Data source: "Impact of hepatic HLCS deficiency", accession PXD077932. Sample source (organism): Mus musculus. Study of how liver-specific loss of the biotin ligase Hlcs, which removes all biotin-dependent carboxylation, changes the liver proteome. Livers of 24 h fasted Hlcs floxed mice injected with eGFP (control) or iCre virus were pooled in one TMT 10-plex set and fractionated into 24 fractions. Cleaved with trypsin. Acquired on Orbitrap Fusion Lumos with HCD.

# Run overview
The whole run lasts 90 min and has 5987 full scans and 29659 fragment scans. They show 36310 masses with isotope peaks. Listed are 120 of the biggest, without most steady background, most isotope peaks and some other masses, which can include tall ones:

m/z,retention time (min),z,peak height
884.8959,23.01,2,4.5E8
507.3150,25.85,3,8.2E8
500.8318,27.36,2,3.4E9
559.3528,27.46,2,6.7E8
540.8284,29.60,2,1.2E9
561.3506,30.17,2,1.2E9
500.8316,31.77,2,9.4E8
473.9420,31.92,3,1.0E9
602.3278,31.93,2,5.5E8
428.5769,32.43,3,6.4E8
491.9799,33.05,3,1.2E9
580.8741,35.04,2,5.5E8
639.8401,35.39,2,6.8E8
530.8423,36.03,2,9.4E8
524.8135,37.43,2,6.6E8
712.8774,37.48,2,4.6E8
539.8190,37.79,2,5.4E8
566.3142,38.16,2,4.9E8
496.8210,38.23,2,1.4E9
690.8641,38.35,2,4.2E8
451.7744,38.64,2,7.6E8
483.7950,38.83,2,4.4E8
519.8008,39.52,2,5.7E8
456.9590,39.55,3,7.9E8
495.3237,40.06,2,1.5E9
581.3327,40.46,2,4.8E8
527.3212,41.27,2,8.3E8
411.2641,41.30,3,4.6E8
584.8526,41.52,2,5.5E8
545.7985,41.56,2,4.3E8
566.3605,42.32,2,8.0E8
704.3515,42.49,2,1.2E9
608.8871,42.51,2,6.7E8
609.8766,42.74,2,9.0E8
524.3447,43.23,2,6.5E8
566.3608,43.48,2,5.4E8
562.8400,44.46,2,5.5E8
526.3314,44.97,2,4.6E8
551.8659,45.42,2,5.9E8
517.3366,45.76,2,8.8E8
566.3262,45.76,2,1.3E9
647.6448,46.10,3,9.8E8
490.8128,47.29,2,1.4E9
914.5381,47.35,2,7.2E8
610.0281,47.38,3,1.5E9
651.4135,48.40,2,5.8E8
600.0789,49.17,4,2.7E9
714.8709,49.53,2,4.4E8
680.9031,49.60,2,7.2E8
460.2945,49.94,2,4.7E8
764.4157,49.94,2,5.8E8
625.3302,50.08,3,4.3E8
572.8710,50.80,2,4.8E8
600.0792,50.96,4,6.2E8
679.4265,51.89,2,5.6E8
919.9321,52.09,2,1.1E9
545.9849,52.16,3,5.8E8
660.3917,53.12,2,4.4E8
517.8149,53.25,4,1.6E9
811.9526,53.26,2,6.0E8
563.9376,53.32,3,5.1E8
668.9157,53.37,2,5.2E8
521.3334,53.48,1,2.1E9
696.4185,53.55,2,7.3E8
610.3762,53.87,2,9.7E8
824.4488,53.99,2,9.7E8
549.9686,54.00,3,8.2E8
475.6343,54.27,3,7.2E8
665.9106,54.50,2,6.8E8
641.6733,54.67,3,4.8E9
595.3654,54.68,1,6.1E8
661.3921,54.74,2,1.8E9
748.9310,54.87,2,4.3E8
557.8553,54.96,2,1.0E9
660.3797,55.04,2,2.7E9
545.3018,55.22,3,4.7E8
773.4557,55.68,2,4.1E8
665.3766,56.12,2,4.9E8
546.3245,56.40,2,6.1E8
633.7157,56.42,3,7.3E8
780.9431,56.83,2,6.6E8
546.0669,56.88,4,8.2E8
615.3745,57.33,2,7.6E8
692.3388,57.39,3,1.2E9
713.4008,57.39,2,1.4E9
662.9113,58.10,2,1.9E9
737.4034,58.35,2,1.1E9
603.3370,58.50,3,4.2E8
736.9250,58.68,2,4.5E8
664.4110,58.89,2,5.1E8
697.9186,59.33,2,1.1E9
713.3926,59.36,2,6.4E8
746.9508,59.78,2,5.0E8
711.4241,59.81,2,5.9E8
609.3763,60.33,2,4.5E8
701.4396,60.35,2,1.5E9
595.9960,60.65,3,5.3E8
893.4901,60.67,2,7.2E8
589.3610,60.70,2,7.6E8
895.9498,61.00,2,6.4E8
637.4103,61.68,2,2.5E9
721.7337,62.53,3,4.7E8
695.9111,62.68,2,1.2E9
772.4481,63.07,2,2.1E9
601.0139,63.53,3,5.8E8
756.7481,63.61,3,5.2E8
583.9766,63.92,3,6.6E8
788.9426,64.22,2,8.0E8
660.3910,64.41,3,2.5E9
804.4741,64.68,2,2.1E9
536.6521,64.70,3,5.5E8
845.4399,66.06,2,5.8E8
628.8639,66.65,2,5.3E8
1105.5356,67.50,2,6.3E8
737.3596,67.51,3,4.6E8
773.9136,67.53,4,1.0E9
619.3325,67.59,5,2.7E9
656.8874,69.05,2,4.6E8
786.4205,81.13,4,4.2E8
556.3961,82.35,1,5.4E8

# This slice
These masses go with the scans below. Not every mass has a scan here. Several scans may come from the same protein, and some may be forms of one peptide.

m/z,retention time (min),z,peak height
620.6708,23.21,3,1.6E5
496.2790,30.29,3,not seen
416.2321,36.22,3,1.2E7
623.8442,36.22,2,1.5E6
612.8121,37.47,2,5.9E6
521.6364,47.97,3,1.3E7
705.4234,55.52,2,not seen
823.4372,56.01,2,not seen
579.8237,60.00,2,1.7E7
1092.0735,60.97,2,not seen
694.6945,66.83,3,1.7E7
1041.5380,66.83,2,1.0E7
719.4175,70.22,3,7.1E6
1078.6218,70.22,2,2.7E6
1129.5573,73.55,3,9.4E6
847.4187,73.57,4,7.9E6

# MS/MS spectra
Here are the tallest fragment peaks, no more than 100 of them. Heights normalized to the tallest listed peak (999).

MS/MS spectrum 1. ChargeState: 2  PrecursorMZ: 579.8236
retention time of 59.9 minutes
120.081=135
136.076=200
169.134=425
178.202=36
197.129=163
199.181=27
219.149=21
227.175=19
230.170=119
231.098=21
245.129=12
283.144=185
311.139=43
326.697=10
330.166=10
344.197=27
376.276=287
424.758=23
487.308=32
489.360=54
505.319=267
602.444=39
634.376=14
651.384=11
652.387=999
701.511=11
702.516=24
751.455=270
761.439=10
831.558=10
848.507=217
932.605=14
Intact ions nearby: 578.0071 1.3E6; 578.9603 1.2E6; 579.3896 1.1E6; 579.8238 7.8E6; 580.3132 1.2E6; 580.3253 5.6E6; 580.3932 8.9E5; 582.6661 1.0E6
Explained peaks: 376.276 = y1 | 505.319 = y2 | 652.387 = y3 | 751.455 = y4 | 848.507 = y5 | 424.758 = y5²⁺ | 311.139 = b2 | 487.308 = y2-H2O | 634.376 = y3-H2O | 283.144 = a2 | 169.134 = int(PV-CO) | 197.129 = int(PV) | 245.129 = int(FP) | 344.197 = int(FPV) | 120.081 = immonium F | 136.076 = immonium Y | 230.170 = cleaved tag
ID: YFPVFEK[TMT6plex]
ID confidence: confident, 99%
Protein: Glutathione S-transferase A4 (Gsta4, P24472)

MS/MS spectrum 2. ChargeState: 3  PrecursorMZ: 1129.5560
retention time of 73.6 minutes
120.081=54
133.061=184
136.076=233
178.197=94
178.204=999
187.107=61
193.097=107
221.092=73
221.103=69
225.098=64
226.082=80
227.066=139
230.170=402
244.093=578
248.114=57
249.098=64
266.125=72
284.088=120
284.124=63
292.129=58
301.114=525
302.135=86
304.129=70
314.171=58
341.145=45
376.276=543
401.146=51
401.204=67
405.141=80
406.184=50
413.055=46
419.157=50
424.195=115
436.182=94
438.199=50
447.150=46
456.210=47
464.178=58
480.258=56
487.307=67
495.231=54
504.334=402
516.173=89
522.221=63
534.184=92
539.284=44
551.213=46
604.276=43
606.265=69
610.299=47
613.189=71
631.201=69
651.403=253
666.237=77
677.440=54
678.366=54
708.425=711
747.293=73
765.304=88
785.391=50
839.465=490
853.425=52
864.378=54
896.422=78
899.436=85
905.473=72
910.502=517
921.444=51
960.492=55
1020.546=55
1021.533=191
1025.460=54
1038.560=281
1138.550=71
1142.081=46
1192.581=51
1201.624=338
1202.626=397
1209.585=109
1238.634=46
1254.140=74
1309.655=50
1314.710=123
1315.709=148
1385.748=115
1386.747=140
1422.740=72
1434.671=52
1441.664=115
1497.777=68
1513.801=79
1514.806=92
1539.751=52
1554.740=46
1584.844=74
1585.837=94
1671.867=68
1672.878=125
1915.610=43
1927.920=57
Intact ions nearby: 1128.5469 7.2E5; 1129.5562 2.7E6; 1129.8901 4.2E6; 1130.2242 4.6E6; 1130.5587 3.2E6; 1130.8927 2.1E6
Explained peaks: 376.276 = y1 | 504.334 = y2 | 651.403 = y3 | 708.425 = y4 | 839.465 = y5 | 910.502 = y6 | 1038.560 = y7 | 1201.624 = y8 | 1314.710 = y9 | 1385.748 = y10 | 1513.801 = y11 | 1584.844 = y12 | 1671.867 = y13 | 244.093 = b2 | 301.114 = b3 | 464.178 = b4 | 551.213 = b5 | 666.237 = b6 | 765.304 = b7 | 864.378 = b8 | 487.307 = y2-NH3 | 1021.533 = y7-NH3 | 960.492 = y15-NH3²⁺ | 226.082 = b2-H2O | 227.066 = b2-NH3 | 284.088 = b3-NH3 | 447.150 = b4-NH3 | 534.184 = b5-NH3 | 747.293 = b7-H2O | 436.182 = a4 | 187.107 = int(SV) | 193.097 = int(GY-CO) | 221.092 = int(GY) | 225.098 = int(HS) | 266.125 = int(QH) | 284.124 = int(SDV-H2O) | 292.129 = int(YQ) | 302.135 = int(SDV) | 314.171 = int(DVV) | 401.204 = int(SDVV) | 424.195 = int(QHSA) | 120.081 = immonium F | 136.076 = immonium Y | 230.170 = cleaved tag | 1202.626 = y8 13C | 1315.709 = y9 13C | 1386.747 = y10 13C | 1514.806 = y11 13C | 1585.837 = y12 13C | 1672.878 = y13 13C
ID: DQGYSDVVLETGSVQHSAQALYQAMGFQK[TMT6plex]
ID confidence: confident, 99%
Protein: N-acetyltransferase family 8 member 2 (Nat8f2, Q8CHQ9)

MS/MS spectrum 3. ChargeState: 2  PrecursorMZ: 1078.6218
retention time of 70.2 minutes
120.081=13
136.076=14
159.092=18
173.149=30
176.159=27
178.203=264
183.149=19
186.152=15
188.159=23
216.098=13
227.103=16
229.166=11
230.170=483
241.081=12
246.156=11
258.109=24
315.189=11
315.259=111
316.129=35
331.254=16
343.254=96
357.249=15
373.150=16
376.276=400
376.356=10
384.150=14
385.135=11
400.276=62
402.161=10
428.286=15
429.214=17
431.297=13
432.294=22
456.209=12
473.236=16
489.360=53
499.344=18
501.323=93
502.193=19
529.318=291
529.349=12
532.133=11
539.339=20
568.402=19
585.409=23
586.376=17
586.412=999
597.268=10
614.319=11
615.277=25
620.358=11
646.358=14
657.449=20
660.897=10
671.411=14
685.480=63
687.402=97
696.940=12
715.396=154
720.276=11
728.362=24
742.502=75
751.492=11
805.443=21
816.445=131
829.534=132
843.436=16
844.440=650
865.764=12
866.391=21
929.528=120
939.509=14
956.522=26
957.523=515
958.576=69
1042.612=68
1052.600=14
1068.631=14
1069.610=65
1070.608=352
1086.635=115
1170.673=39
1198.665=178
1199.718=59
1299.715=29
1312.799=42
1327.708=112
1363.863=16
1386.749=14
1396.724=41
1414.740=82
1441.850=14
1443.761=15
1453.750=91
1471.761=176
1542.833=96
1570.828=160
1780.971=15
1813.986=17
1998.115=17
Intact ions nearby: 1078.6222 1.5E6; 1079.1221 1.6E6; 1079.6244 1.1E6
Explained peaks: 376.276 = y1 | 489.360 = y2 | 586.412 = y3 | 685.480 = y4 | 742.502 = y5 | 829.534 = y6 | 958.576 = y7 | 1086.635 = y8 | 1199.718 = y9 | 1312.799 = y10 | 1441.850 = y11 | 1813.986 = y14 | 343.254 = b1 | 400.276 = b2 | 529.318 = b3 | 715.396 = b4 | 844.440 = b5 | 957.523 = b6 | 1070.608 = b7 | 1198.665 = b8 | 1327.708 = b9 | 1414.740 = b10 | 1471.761 = b11 | 1570.828 = b12 | 1780.971 = b14 | 568.402 = y3-H2O | 1068.631 = y8-H2O | 939.509 = b6-H2O | 1052.600 = b7-H2O | 1396.724 = b10-H2O | 1453.750 = b11-H2O | 315.259 = a1 | 501.323 = a3 | 687.402 = a4 | 816.445 = a5 | 929.528 = a6 | 1042.612 = a7 | 1170.673 = a8 | 1299.715 = a9 | 1386.749 = a10 | 1443.761 = a11 | 1542.833 = a12 | 1069.610 = precursor-H2O²⁺ | 258.109 = int(QE) | 316.129 = int(EW) | 373.150 = int(GEW) | 402.161 = int(QESG) | 429.214 = int(WEL) | 502.193 = int(GEWE) | 159.092 = immonium W | 230.170 = cleaved tag
ID: [TMT6plex]-IGEWELIQESGVPLK[TMT6plex]
ID confidence: confident, 99%
Protein: Ubiquitin carboxyl-terminal hydrolase 5 (Usp5, P56399)

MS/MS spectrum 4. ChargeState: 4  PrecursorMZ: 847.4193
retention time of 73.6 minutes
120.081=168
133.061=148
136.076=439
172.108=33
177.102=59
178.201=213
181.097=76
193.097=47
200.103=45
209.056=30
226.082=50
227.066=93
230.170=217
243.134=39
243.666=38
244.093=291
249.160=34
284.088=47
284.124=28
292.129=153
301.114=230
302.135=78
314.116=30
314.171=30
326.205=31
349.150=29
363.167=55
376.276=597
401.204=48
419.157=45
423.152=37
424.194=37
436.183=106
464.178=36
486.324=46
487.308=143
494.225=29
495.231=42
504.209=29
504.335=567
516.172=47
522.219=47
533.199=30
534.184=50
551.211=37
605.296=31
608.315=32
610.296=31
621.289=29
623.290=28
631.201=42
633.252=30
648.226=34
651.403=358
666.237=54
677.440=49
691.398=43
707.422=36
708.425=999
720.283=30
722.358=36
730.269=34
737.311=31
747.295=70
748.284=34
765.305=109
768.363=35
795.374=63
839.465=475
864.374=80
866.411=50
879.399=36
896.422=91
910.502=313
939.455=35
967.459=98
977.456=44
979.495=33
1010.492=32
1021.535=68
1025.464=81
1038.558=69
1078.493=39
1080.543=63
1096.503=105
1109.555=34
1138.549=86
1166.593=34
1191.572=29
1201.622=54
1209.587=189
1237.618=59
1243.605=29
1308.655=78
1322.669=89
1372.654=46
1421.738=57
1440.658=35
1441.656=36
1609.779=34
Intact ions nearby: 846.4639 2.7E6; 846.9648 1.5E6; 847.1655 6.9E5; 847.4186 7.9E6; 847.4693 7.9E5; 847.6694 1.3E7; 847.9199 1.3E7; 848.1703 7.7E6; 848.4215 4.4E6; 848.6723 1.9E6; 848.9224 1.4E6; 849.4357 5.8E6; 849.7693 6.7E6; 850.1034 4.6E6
Same neutral mass as scan 2, in a different charge state and at about the same time. Shared peaks include scan 2's y1, y2, y3, y4, y5, y6, y7 and y8.
Explained peaks: 376.276 = y1 | 504.335 = y2 | 651.403 = y3 | 326.205 = y3²⁺ | 708.425 = y4 | 839.465 = y5 | 910.502 = y6 | 1038.558 = y7 | 1201.622 = y8 | 244.093 = b2 | 301.114 = b3 | 464.178 = b4 | 551.211 = b5 | 666.237 = b6 | 765.305 = b7 | 864.374 = b8 | 977.456 = b9 | 486.324 = y2-H2O | 487.308 = y2-NH3 | 691.398 = y4-NH3 | 1021.535 = y7-NH3 | 226.082 = b2-H2O | 227.066 = b2-NH3 | 284.088 = b3-NH3 | 533.199 = b5-H2O | 534.184 = b5-NH3 | 648.226 = b6-H2O | 747.295 = b7-H2O | 748.284 = b7-NH3 | 436.183 = a4 | 737.311 = a7 | 172.108 = int(AQ-CO) | 200.103 = int(AQ) | 243.134 = int(LE) | 284.124 = int(SDV-H2O) | 292.129 = int(YQ) | 302.135 = int(SDV) | 314.171 = int(DVV) | 349.150 = int(QGY) | 363.167 = int(YQA) | 401.204 = int(SDVV) | 423.152 = int(GYSD) | 424.194 = int(QHSA) | 120.081 = immonium F | 136.076 = immonium Y | 230.170 = cleaved tag
ID: DQGYSDVVLETGSVQHSAQALYQAMGFQK[TMT6plex]
ID confidence: confident, 99%
Protein: N-acetyltransferase family 8 member 2 (Nat8f2, Q8CHQ9)

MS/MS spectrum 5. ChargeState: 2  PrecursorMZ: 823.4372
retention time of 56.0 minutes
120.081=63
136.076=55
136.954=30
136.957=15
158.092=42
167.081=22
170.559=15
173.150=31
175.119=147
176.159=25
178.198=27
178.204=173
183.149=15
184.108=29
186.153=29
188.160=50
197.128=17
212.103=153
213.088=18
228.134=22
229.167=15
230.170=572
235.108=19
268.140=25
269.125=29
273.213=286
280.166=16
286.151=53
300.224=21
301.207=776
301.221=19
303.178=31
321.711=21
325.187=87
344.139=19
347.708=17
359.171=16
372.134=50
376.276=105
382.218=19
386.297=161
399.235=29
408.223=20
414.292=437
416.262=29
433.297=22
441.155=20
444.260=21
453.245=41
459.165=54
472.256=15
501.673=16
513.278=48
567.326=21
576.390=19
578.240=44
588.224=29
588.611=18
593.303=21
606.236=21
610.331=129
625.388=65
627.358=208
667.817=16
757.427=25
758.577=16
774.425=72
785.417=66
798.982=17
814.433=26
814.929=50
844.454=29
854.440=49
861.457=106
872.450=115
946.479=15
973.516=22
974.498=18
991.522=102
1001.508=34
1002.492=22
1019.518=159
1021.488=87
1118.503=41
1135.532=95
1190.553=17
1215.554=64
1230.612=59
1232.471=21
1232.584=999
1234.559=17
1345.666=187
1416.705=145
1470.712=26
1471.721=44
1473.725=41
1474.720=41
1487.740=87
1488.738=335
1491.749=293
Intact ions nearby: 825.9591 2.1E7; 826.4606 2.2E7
Explained peaks: 175.119 = y1 | 303.178 = y2 | 416.262 = y3 | 627.358 = y5 | 774.425 = y6 | 861.457 = y7 | 1021.488 = y8 | 1135.532 = y9 | 1232.584 = y10 | 1345.666 = y11 | 301.207 = b1 | 414.292 = b2 | 625.388 = b4 | 785.417 = b5 | 872.450 = b6 | 1019.518 = b7 | 1230.612 = b9 | 158.092 = y1-NH3 | 286.151 = y2-NH3 | 399.235 = y3-NH3 | 513.278 = y4-NH3 | 610.331 = y5-NH3 | 1118.503 = y9-NH3 | 1215.554 = y10-NH3 | 854.440 = b6-H2O | 1001.508 = b7-H2O | 1002.492 = b7-NH3 | 273.213 = a1 | 386.297 = a2 | 757.427 = a5 | 844.454 = a6 | 991.522 = a7 | 814.433 = precursor-H2O²⁺ | 814.929 = precursor-NH3²⁺ | 184.108 = int(PN-CO) | 212.103 = int(PN) | 228.134 = int(NL) | 235.108 = int(SF) | 325.187 = int(LPN) | 359.171 = int(FPN) | 372.134 = int(PNC[Carbamidomethyl]) | 453.245 = int(PNLQ) | 459.165 = int(PNC[Carbamidomethyl]S) | 472.256 = int(FPNL) | 606.236 = int(PNC[Carbamidomethyl]SF) | 120.081 = immonium F | 230.170 = cleaved tag
ID: [TMT6plex]-ALPNC[Carbamidomethyl]SFPNLQR
ID confidence: confident, 99%
Protein: Tetratricopeptide repeat protein 39C (Ttc39c, Q8VE09)

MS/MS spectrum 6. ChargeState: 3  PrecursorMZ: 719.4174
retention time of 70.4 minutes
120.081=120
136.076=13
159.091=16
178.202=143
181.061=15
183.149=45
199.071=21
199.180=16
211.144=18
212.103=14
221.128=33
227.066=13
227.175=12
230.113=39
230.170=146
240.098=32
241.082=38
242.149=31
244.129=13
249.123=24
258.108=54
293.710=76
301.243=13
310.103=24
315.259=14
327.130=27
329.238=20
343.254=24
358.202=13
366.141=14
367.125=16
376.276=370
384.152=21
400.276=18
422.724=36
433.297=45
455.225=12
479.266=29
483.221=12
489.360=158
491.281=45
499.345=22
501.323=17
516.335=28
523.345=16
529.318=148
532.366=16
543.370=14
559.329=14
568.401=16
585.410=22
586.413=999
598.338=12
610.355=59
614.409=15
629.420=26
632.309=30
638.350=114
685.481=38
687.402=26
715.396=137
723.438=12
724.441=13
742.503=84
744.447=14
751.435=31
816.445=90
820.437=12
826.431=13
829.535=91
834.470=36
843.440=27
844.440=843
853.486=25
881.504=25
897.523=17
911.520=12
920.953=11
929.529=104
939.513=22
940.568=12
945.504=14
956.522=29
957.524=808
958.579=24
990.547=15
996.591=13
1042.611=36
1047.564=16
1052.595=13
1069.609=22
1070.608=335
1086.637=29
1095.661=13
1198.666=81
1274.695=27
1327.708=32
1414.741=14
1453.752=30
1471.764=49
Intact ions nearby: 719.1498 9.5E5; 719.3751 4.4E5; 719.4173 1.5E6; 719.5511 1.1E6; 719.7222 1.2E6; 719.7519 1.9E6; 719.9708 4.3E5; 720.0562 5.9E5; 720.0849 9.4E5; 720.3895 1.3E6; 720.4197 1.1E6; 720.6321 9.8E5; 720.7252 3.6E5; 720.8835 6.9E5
The same neutral mass as scan 3, in a different charge state and at about the same time. Shared peaks include that scan's y1, y2, y3, y4, y5, y6, y7 and y8.
Explained peaks: 376.276 = y1 | 489.360 = y2 | 586.413 = y3 | 293.710 = y3²⁺ | 685.481 = y4 | 742.503 = y5 | 829.535 = y6 | 958.579 = y7 | 1086.637 = y8 | 343.254 = b1 | 400.276 = b2 | 529.318 = b3 | 715.396 = b4 | 844.440 = b5 | 957.524 = b6 | 1070.608 = b7 | 1198.666 = b8 | 1327.708 = b9 | 1414.741 = b10 | 1471.764 = b11 | 568.401 = y3-H2O | 940.568 = y7-H2O | 1069.609 = y8-NH3 | 826.431 = b5-H2O | 939.513 = b6-H2O | 1052.595 = b7-H2O | 1453.752 = b11-H2O | 315.259 = a1 | 501.323 = a3 | 687.402 = a4 | 816.445 = a5 | 929.529 = a6 | 1042.611 = a7 | 183.149 = int(PL-CO) | 199.180 = int(LI-CO) | 211.144 = int(PL) | 227.175 = int(LI) | 230.113 = int(QE-CO) | 240.098 = int(QE-H2O) | 242.149 = int(IQ) | 244.129 = int(SGV) | 258.108 = int(QE) | 159.091 = immonium W | 230.170 = cleaved tag
ID: [TMT6plex]-IGEWELIQESGVPLK[TMT6plex]
ID confidence: confident, 99%
Protein: Ubiquitin carboxyl-terminal hydrolase 5 (Usp5, P56399)

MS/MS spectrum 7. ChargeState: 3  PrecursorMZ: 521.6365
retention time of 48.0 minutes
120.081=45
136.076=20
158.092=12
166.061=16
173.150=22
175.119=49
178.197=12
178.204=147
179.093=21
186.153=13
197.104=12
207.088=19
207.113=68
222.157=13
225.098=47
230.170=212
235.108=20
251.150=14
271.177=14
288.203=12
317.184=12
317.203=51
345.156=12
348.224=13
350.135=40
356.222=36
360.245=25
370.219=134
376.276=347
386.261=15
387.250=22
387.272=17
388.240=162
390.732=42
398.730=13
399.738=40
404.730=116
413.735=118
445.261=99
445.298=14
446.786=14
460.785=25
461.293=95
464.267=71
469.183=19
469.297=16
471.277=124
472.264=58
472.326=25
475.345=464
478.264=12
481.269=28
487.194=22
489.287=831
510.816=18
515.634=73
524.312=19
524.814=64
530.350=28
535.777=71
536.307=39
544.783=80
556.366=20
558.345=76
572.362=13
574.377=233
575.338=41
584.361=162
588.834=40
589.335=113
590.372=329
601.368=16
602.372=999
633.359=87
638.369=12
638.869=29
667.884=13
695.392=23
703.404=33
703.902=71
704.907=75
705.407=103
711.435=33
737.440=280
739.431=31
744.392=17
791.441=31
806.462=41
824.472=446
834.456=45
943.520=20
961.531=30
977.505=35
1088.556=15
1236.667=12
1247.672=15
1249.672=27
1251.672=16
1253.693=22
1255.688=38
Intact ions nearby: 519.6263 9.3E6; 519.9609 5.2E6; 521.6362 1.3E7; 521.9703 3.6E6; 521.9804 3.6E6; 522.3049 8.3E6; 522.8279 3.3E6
Explained peaks: 376.276 = y1 | 475.345 = y2 | 590.372 = y3 | 737.440 = y4 | 824.472 = y5 | 961.531 = y6 | 481.269 = y6²⁺ | 317.203 = b1 | 388.240 = b2 | 489.287 = b3 | 602.372 = b4 | 739.431 = b5 | 370.219 = b5²⁺ | 413.735 = b6²⁺ | 1088.556 = b8 | 544.783 = b8²⁺ | 572.362 = y3-H2O | 806.462 = y5-H2O | 943.520 = y6-H2O | 472.264 = y6-H2O²⁺ | 471.277 = b3-H2O | 584.361 = b4-H2O | 404.730 = b6-H2O²⁺ | 478.264 = b7-H2O²⁺ | 535.777 = b8-H2O²⁺ | 360.245 = a2 | 461.293 = a3 | 574.377 = a4 | 711.435 = a5 | 515.634 = precursor-H2O³⁺ | 197.104 = int(HS-CO) | 207.088 = int(HS-H2O) | 207.113 = int(SF-CO) | 225.098 = int(HS) | 235.108 = int(SF) | 251.150 = int(LH) | 350.135 = int(SFD) | 487.194 = int(HSFD) | 120.081 = immonium F | 230.170 = cleaved tag
ID: [TMT6plex]-SATLHSFDVK[TMT6plex]
ID confidence: confident, 99%
Protein: ATP-dependent RNA helicase DDX1 (Ddx1, Q91VR5)

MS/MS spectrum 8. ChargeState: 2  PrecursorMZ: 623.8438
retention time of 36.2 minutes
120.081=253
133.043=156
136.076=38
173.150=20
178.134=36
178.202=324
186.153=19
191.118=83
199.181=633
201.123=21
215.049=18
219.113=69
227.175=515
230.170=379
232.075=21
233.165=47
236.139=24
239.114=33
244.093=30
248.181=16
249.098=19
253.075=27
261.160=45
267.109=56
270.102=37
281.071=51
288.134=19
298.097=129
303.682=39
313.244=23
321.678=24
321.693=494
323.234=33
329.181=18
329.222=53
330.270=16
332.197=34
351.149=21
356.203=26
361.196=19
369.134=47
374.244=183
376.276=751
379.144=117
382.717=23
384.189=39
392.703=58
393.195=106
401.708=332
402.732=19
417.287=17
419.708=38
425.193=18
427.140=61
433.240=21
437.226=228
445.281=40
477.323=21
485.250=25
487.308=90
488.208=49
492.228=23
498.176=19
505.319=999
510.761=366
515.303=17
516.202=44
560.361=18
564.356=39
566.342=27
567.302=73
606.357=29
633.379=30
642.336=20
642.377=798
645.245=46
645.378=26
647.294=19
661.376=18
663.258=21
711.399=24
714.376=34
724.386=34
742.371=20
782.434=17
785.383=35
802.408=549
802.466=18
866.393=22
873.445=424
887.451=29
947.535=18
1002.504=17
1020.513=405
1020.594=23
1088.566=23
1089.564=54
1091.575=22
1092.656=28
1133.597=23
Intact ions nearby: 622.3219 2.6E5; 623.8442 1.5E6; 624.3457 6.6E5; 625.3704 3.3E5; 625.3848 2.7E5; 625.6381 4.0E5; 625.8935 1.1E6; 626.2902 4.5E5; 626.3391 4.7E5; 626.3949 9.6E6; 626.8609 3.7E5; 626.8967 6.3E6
Explained peaks: 376.276 = y1 | 505.319 = y2 | 642.377 = y3 | 802.408 = y4 | 401.708 = y4²⁺ | 873.445 = y5 | 437.226 = y5²⁺ | 1020.513 = y6 | 510.761 = y6²⁺ | 1133.597 = y7 | 567.302 = y7²⁺ | 227.175 = b2 | 374.244 = b3 | 445.281 = b4 | 742.371 = b6 | 487.308 = y2-H2O | 785.383 = y4-NH3 | 392.703 = y4-H2O²⁺ | 393.195 = y4-NH3²⁺ | 1002.504 = y6-H2O | 199.181 = a2 | 417.287 = a4 | 714.376 = a6 | 191.118 = int(FA-CO) | 219.113 = int(FA) | 232.075 = int(AC[Carbamidomethyl]) | 233.165 = int(IF-CO) | 239.114 = int(HE-CO) | 249.098 = int(HE-H2O) | 261.160 = int(IF) | 267.109 = int(HE) | 270.102 = int(C[Carbamidomethyl]H-CO) | 298.097 = int(C[Carbamidomethyl]H) | 332.197 = int(IFA) | 369.134 = int(AC[Carbamidomethyl]H) | 379.144 = int(FAC[Carbamidomethyl]) | 427.140 = int(C[Carbamidomethyl]HE) | 492.228 = int(IFAC[Carbamidomethyl]) | 498.176 = int(AC[Carbamidomethyl]HE) | 516.202 = int(FAC[Carbamidomethyl]H) | 120.081 = immonium F | 133.043 = immonium C(cam) | 230.170 = cleaved tag
ID: LIFAC[Carbamidomethyl]HEK[TMT6plex]
ID confidence: confident, 99%
Protein: Protein S100-A9 (S100a9, P31725)

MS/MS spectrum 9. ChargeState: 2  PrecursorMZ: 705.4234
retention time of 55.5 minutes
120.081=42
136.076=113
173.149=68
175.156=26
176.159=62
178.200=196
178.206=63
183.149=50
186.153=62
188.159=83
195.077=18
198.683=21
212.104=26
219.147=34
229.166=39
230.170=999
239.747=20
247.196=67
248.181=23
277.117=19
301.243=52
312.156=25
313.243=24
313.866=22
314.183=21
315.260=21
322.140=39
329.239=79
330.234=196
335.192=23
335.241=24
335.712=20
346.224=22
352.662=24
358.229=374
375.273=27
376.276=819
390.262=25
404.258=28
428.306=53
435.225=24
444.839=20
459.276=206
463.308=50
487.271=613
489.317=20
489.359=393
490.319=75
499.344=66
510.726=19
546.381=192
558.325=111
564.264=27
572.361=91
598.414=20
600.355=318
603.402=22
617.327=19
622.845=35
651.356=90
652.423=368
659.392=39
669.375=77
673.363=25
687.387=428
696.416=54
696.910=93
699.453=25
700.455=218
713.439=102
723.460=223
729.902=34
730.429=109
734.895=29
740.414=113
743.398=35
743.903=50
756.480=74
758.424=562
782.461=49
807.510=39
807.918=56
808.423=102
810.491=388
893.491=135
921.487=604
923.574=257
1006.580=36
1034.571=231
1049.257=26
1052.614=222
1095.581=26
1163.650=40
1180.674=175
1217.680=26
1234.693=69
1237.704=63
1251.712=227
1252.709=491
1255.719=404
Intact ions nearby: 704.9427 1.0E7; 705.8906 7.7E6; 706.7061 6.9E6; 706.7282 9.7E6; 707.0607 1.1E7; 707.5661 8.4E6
Explained peaks: 376.276 = y1 | 489.359 = y2 | 652.423 = y3 | 723.460 = y4 | 810.491 = y5 | 923.574 = y6 | 1052.614 = y7 | 358.229 = b1 | 487.271 = b2 | 600.355 = b3 | 687.387 = b4 | 758.424 = b5 | 921.487 = b6 | 1034.571 = b7 | 669.375 = b4-H2O | 740.414 = b5-H2O | 330.234 = a1 | 459.276 = a2 | 572.361 = a3 | 659.392 = a4 | 730.429 = a5 | 893.491 = a6 | 1006.580 = a7 | 696.416 = precursor-H2O²⁺ | 696.910 = precursor-NH3²⁺ | 322.140 = int(SAY) | 435.225 = int(LSAY) | 136.076 = immonium Y | 230.170 = cleaved tag
ID: [TMT6plex]-QELSAYIK[TMT6plex]
ID confidence: confident, 99%
Protein: Tetratricopeptide repeat protein 39C (Ttc39c, Q8VE09)

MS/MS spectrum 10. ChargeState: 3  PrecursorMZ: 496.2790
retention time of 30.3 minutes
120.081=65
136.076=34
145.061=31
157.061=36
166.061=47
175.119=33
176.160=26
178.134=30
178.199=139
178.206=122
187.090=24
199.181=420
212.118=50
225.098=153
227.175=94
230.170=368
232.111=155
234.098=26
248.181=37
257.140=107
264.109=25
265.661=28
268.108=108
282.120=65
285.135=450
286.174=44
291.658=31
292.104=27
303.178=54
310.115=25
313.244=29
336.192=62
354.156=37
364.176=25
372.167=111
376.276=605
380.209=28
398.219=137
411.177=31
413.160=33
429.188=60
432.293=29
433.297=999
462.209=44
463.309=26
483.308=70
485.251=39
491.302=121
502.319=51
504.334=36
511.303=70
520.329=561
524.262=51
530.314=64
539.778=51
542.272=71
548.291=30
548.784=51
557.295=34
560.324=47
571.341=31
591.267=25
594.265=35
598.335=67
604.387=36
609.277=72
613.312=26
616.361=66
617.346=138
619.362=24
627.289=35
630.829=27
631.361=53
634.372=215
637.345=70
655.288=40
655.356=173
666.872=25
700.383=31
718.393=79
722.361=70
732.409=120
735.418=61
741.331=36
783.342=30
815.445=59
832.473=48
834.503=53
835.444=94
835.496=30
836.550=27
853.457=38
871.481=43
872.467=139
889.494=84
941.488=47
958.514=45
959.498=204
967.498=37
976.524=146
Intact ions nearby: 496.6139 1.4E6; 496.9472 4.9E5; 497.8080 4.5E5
Explained peaks: 376.276 = y1 | 433.297 = y2 | 520.329 = y3 | 634.372 = y4 | 735.418 = y5 | 832.473 = y6 | 889.494 = y7 | 976.524 = y8 | 557.295 = y9²⁺ | 630.829 = y10²⁺ | 227.175 = b2 | 511.303 = b4 | 598.335 = b5 | 655.356 = b6 | 853.457 = b8 | 967.498 = b9 | 502.319 = y3-H2O | 616.361 = y4-H2O | 617.346 = y4-NH3 | 718.393 = y5-NH3 | 815.445 = y6-NH3 | 871.481 = y7-H2O | 872.467 = y7-NH3 | 958.514 = y8-H2O | 959.498 = y8-NH3 | 548.291 = y9-H2O²⁺ | 548.784 = y9-NH3²⁺ | 637.345 = b6-H2O | 835.444 = b8-H2O | 199.181 = a2 | 483.308 = a4 | 145.061 = int(SG) | 225.098 = int(HS) | 257.140 = int(FH-CO) | 264.109 = int(HSG-H2O) | 282.120 = int(HSG) | 285.135 = int(FH) | 354.156 = int(FHS-H2O) | 372.167 = int(FHS) | 398.219 = int(IFH) | 429.188 = int(FHSG) | 485.251 = int(IFHS) | 120.081 = immonium F | 230.170 = cleaved tag
ID: IIFHSGPTNSGK[TMT6plex]
ID confidence: confident, 99%
Protein: ATP-dependent RNA helicase SUPV3L1, mitochondrial (Supv3l1, Q80YD1)

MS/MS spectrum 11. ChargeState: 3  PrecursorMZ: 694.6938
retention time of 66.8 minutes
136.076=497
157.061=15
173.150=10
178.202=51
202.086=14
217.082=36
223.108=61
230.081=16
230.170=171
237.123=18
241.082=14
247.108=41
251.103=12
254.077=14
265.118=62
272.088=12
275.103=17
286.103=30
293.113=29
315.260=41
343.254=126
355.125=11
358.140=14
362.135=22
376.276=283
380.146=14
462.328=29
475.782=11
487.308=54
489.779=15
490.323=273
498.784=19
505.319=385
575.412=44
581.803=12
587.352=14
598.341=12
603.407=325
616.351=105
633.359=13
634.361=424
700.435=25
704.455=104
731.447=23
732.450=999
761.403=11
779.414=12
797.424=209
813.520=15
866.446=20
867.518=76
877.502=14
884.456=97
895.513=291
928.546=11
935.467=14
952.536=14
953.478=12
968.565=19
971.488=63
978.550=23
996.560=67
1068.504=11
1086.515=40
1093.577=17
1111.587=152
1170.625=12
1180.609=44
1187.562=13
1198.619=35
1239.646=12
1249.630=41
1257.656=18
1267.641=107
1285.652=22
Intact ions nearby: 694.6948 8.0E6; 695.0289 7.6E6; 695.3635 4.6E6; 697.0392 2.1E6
Explained peaks: 376.276 = y1 | 505.319 = y2 | 634.361 = y3 | 797.424 = y4 | 884.456 = y5 | 971.488 = y6 | 1086.515 = y7 | 1187.562 = y8 | 343.254 = b1 | 490.323 = b2 | 603.407 = b3 | 732.450 = b4 | 895.513 = b5 | 996.560 = b6 | 1111.587 = b7 | 1198.619 = b8 | 1285.652 = b9 | 487.308 = y2-H2O | 616.351 = y3-H2O | 779.414 = y4-H2O | 866.446 = y5-H2O | 953.478 = y6-H2O | 1068.504 = y7-H2O | 877.502 = b5-H2O | 978.550 = b6-H2O | 1093.577 = b7-H2O | 1180.609 = b8-H2O | 1267.641 = b9-H2O | 315.260 = a1 | 462.328 = a2 | 575.412 = a3 | 704.455 = a4 | 867.518 = a5 | 968.565 = a6 | 1170.625 = a8 | 1257.656 = a9 | 217.082 = int(TD) | 223.108 = int(SY-CO) | 237.123 = int(YT-CO) | 247.108 = int(YT-H2O) | 251.103 = int(SY) | 265.118 = int(YT) | 275.103 = int(EY-H2O) | 293.113 = int(EY) | 362.135 = int(YTD-H2O) | 380.146 = int(YTD) | 136.076 = immonium Y | 230.170 = cleaved tag
ID: [TMT6plex]-LFLEYTDSSYEEK[TMT6plex]
ID confidence: confident, 99%
Protein: Glutathione S-transferase Mu 7 (Gstm7, Q80W21)

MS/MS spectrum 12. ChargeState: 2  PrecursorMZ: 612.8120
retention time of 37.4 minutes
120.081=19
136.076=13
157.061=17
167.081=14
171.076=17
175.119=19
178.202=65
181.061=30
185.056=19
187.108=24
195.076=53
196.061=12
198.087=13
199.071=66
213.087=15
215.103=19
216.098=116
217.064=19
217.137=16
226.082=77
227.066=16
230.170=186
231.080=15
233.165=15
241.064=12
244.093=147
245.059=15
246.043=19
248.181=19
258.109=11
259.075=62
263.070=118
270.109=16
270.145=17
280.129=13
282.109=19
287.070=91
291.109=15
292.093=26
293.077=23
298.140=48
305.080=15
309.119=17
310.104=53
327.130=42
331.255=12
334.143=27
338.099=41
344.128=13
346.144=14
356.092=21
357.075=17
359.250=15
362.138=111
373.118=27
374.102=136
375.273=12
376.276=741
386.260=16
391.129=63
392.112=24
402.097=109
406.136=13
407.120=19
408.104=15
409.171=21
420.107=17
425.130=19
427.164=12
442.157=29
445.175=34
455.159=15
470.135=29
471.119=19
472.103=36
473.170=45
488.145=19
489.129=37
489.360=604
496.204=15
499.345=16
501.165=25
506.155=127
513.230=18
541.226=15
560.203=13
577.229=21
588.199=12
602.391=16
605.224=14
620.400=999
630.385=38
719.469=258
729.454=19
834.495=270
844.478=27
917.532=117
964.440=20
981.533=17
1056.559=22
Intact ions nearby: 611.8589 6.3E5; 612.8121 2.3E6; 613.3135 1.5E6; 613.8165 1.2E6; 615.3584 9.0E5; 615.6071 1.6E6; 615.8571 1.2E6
Explained peaks: 376.276 = y1 | 489.360 = y2 | 620.400 = y3 | 719.469 = y4 | 834.495 = y5 | 981.533 = y6 | 244.093 = b2 | 391.129 = b3 | 506.155 = b4 | 605.224 = b5 | 359.250 = y1-NH3 | 602.391 = y3-H2O | 917.532 = y6-CH4SO | 226.082 = b2-H2O | 227.066 = b2-NH3 | 327.130 = b3-CH4SO | 373.118 = b3-H2O | 374.102 = b3-NH3 | 442.157 = b4-CH4SO | 488.145 = b4-H2O | 489.129 = b4-NH3 | 541.226 = b5-CH4SO | 588.199 = b5-NH3 | 216.098 = a2 | 577.229 = a5 | 187.108 = int(DV-CO) | 215.103 = int(DV) | 263.070 = int(M[Oxidation]D) | 346.144 = int(DVM) | 362.138 = int(M[Oxidation]DV) | 392.112 = int(EM[Oxidation]D) | 230.170 = cleaved tag
ID: NEM[Oxidation]DVMIK[TMT6plex]
ID confidence: confident, 99%
Protein: Inositol-1-monophosphatase (Impa1, Q924B0)

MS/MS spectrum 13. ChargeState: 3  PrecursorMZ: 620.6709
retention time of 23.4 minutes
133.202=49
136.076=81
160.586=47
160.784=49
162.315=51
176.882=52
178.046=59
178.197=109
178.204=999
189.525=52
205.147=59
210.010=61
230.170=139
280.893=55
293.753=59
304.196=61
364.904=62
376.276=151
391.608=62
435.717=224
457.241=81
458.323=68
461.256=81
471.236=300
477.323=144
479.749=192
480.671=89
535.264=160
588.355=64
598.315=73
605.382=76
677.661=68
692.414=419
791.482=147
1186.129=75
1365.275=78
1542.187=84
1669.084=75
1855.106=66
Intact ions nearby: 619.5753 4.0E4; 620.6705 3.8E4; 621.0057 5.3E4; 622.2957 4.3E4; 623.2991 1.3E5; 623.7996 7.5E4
Explained peaks: 376.276 = y1 | 477.323 = y2 | 605.382 = y3 | 692.414 = y4 | 791.482 = y5 | 598.315 = b3 | 435.717 = b6²⁺ | 471.236 = b7²⁺ | 535.264 = b8²⁺ | 588.355 = y3-NH3 | 230.170 = cleaved tag
ID: [TMT6plex]-SQH[Oxidation]TGNAQVSQTK[TMT6plex]
ID confidence: unlikely, 35%
Protein: ATP-dependent RNA helicase DDX1 (Ddx1, Q91VR5), if the peptide is right

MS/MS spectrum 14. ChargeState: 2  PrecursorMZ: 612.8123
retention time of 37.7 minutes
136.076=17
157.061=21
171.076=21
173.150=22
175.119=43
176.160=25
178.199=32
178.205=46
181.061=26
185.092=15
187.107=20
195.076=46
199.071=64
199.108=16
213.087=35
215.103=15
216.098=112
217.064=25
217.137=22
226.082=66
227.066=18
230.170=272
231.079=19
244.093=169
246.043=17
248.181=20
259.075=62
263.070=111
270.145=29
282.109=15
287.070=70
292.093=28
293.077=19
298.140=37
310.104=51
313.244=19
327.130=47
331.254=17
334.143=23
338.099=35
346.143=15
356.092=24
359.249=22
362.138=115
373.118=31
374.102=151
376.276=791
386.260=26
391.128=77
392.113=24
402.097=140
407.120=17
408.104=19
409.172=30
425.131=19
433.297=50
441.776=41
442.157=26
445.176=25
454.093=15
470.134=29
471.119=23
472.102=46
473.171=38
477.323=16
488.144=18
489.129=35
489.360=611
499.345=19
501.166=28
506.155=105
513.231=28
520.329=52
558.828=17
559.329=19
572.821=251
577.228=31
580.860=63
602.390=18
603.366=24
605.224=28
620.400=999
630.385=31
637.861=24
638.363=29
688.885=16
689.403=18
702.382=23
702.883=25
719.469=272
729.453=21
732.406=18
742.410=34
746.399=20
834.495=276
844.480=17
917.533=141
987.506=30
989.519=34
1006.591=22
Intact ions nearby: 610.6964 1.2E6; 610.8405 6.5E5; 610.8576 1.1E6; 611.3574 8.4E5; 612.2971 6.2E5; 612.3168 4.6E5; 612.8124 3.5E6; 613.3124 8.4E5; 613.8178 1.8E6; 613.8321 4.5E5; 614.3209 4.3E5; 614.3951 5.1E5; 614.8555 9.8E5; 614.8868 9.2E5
Same precursor as scan 12 and at about the same time. Recurring here: that scan's b3, b4, b5, y1, y2, y3, y4 and y5.
Explained peaks: 376.276 = y1 | 489.360 = y2 | 620.400 = y3 | 719.469 = y4 | 834.495 = y5 | 244.093 = b2 | 391.128 = b3 | 506.155 = b4 | 605.224 = b5 | 359.249 = y1-NH3 | 602.390 = y3-H2O | 917.533 = y6-CH4SO | 226.082 = b2-H2O | 227.066 = b2-NH3 | 327.130 = b3-CH4SO | 373.118 = b3-H2O | 374.102 = b3-NH3 | 442.157 = b4-CH4SO | 488.144 = b4-H2O | 489.129 = b4-NH3 | 216.098 = a2 | 577.228 = a5 | 187.107 = int(DV-CO) | 215.103 = int(DV) | 263.070 = int(M[Oxidation]D) | 346.143 = int(DVM) | 362.138 = int(M[Oxidation]DV) | 392.113 = int(EM[Oxidation]D) | 230.170 = cleaved tag
ID: NEM[Oxidation]DVMIK[TMT6plex]
ID confidence: confident, 99%
Protein: Inositol-1-monophosphatase (Impa1, Q924B0)

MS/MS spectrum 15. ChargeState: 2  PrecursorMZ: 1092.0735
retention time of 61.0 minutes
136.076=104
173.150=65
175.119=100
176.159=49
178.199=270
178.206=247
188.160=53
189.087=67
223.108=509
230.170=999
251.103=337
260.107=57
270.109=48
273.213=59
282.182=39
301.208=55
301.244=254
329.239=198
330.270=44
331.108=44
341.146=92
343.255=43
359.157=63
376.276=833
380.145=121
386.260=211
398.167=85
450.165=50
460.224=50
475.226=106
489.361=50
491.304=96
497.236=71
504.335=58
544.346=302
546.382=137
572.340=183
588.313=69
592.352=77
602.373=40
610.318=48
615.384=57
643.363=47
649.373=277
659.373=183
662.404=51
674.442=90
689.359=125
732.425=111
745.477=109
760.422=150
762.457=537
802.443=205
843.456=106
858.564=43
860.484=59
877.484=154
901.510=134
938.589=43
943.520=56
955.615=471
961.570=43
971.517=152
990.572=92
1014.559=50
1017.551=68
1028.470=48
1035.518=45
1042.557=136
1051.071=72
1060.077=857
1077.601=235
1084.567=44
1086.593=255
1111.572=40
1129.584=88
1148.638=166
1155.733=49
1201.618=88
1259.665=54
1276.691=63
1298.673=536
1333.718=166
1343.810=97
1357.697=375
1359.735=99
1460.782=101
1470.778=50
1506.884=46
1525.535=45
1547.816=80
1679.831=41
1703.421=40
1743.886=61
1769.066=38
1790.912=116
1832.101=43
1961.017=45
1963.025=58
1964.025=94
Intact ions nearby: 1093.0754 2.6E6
Explained peaks: 376.276 = y1 | 491.304 = y2 | 592.352 = y3 | 649.373 = y4 | 762.457 = y5 | 877.484 = y6 | 990.572 = y7 | 1077.601 = y8 | 1148.638 = y9 | 1276.691 = y10 | 329.239 = b1 | 386.260 = b2 | 572.340 = b3 | 659.373 = b4 | 760.422 = b5 | 1035.518 = b7 | 1259.665 = y10-NH3 | 1359.735 = y11-CH4SO | 1460.782 = y12-CH4SO | 1547.816 = y13-CH4SO | 1790.912 = y15-CH4SO | 843.456 = b6-CH4SO | 971.517 = b7-CH4SO | 1042.557 = b8-CH4SO | 1129.584 = b9-CH4SO | 1357.697 = b11-CH4SO | 1470.778 = b12-CH4SO | 1743.886 = b15-CH4SO | 301.244 = a1 | 544.346 = a3 | 732.425 = a5 | 1060.077 = precursor-CH4SO²⁺ | 230.170 = cleaved tag
ID: [TMT6plex]-VGWSTM[Oxidation]QASLDLGTDK[TMT6plex]
ID confidence: confident, 99%
Protein: ATP-dependent RNA helicase DDX1 (Ddx1, Q91VR5)

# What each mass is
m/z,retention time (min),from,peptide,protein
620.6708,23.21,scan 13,[TMT6plex]-SQH[Oxidation]TGNAQVSQTK[TMT6plex] (only a guess),"Ddx1, if the peptide is right"
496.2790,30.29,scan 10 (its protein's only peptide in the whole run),IIFHSGPTNSGK[TMT6plex],Supv3l1 (rests on one peptide)
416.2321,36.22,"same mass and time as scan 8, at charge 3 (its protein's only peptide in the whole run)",LIFAC[Carbamidomethyl]HEK[TMT6plex],S100a9 (rests on one peptide)
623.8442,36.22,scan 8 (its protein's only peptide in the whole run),LIFAC[Carbamidomethyl]HEK[TMT6plex],S100a9 (rests on one peptide)
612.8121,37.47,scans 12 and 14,NEM[Oxidation]DVMIK[TMT6plex],Impa1
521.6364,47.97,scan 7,[TMT6plex]-SATLHSFDVK[TMT6plex],Ddx1
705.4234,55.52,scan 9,[TMT6plex]-QELSAYIK[TMT6plex],Ttc39c
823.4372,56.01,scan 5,[TMT6plex]-ALPNC[Carbamidomethyl]SFPNLQR,Ttc39c
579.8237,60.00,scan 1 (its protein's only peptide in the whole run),YFPVFEK[TMT6plex],Gsta4 (rests on one peptide)
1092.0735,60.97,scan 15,[TMT6plex]-VGWSTM[Oxidation]QASLDLGTDK[TMT6plex],Ddx1
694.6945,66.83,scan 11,[TMT6plex]-LFLEYTDSSYEEK[TMT6plex],Gstm7
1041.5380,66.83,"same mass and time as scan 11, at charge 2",[TMT6plex]-LFLEYTDSSYEEK[TMT6plex],Gstm7
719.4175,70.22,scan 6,[TMT6plex]-IGEWELIQESGVPLK[TMT6plex],Usp5
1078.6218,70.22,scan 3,[TMT6plex]-IGEWELIQESGVPLK[TMT6plex],Usp5
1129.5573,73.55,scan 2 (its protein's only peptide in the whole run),DQGYSDVVLETGSVQHSAQALYQAMGFQK[TMT6plex],Nat8f2 (rests on one peptide)
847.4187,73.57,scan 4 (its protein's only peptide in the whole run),DQGYSDVVLETGSVQHSAQALYQAMGFQK[TMT6plex],Nat8f2 (rests on one peptide)

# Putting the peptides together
- Scans 5 and 9: 2 peptides of Tetratricopeptide repeat protein 39C (Ttc39c, Q8VE09). These scans cover residues 147-154 and 456-467 of its 580 residues.
- Scans 7 and 15: 2 peptides of ATP-dependent RNA helicase DDX1 (Ddx1, Q91VR5). These scans cover residues 147-162 and 407-416 of its 740 residues. Scan 13 may belong here too.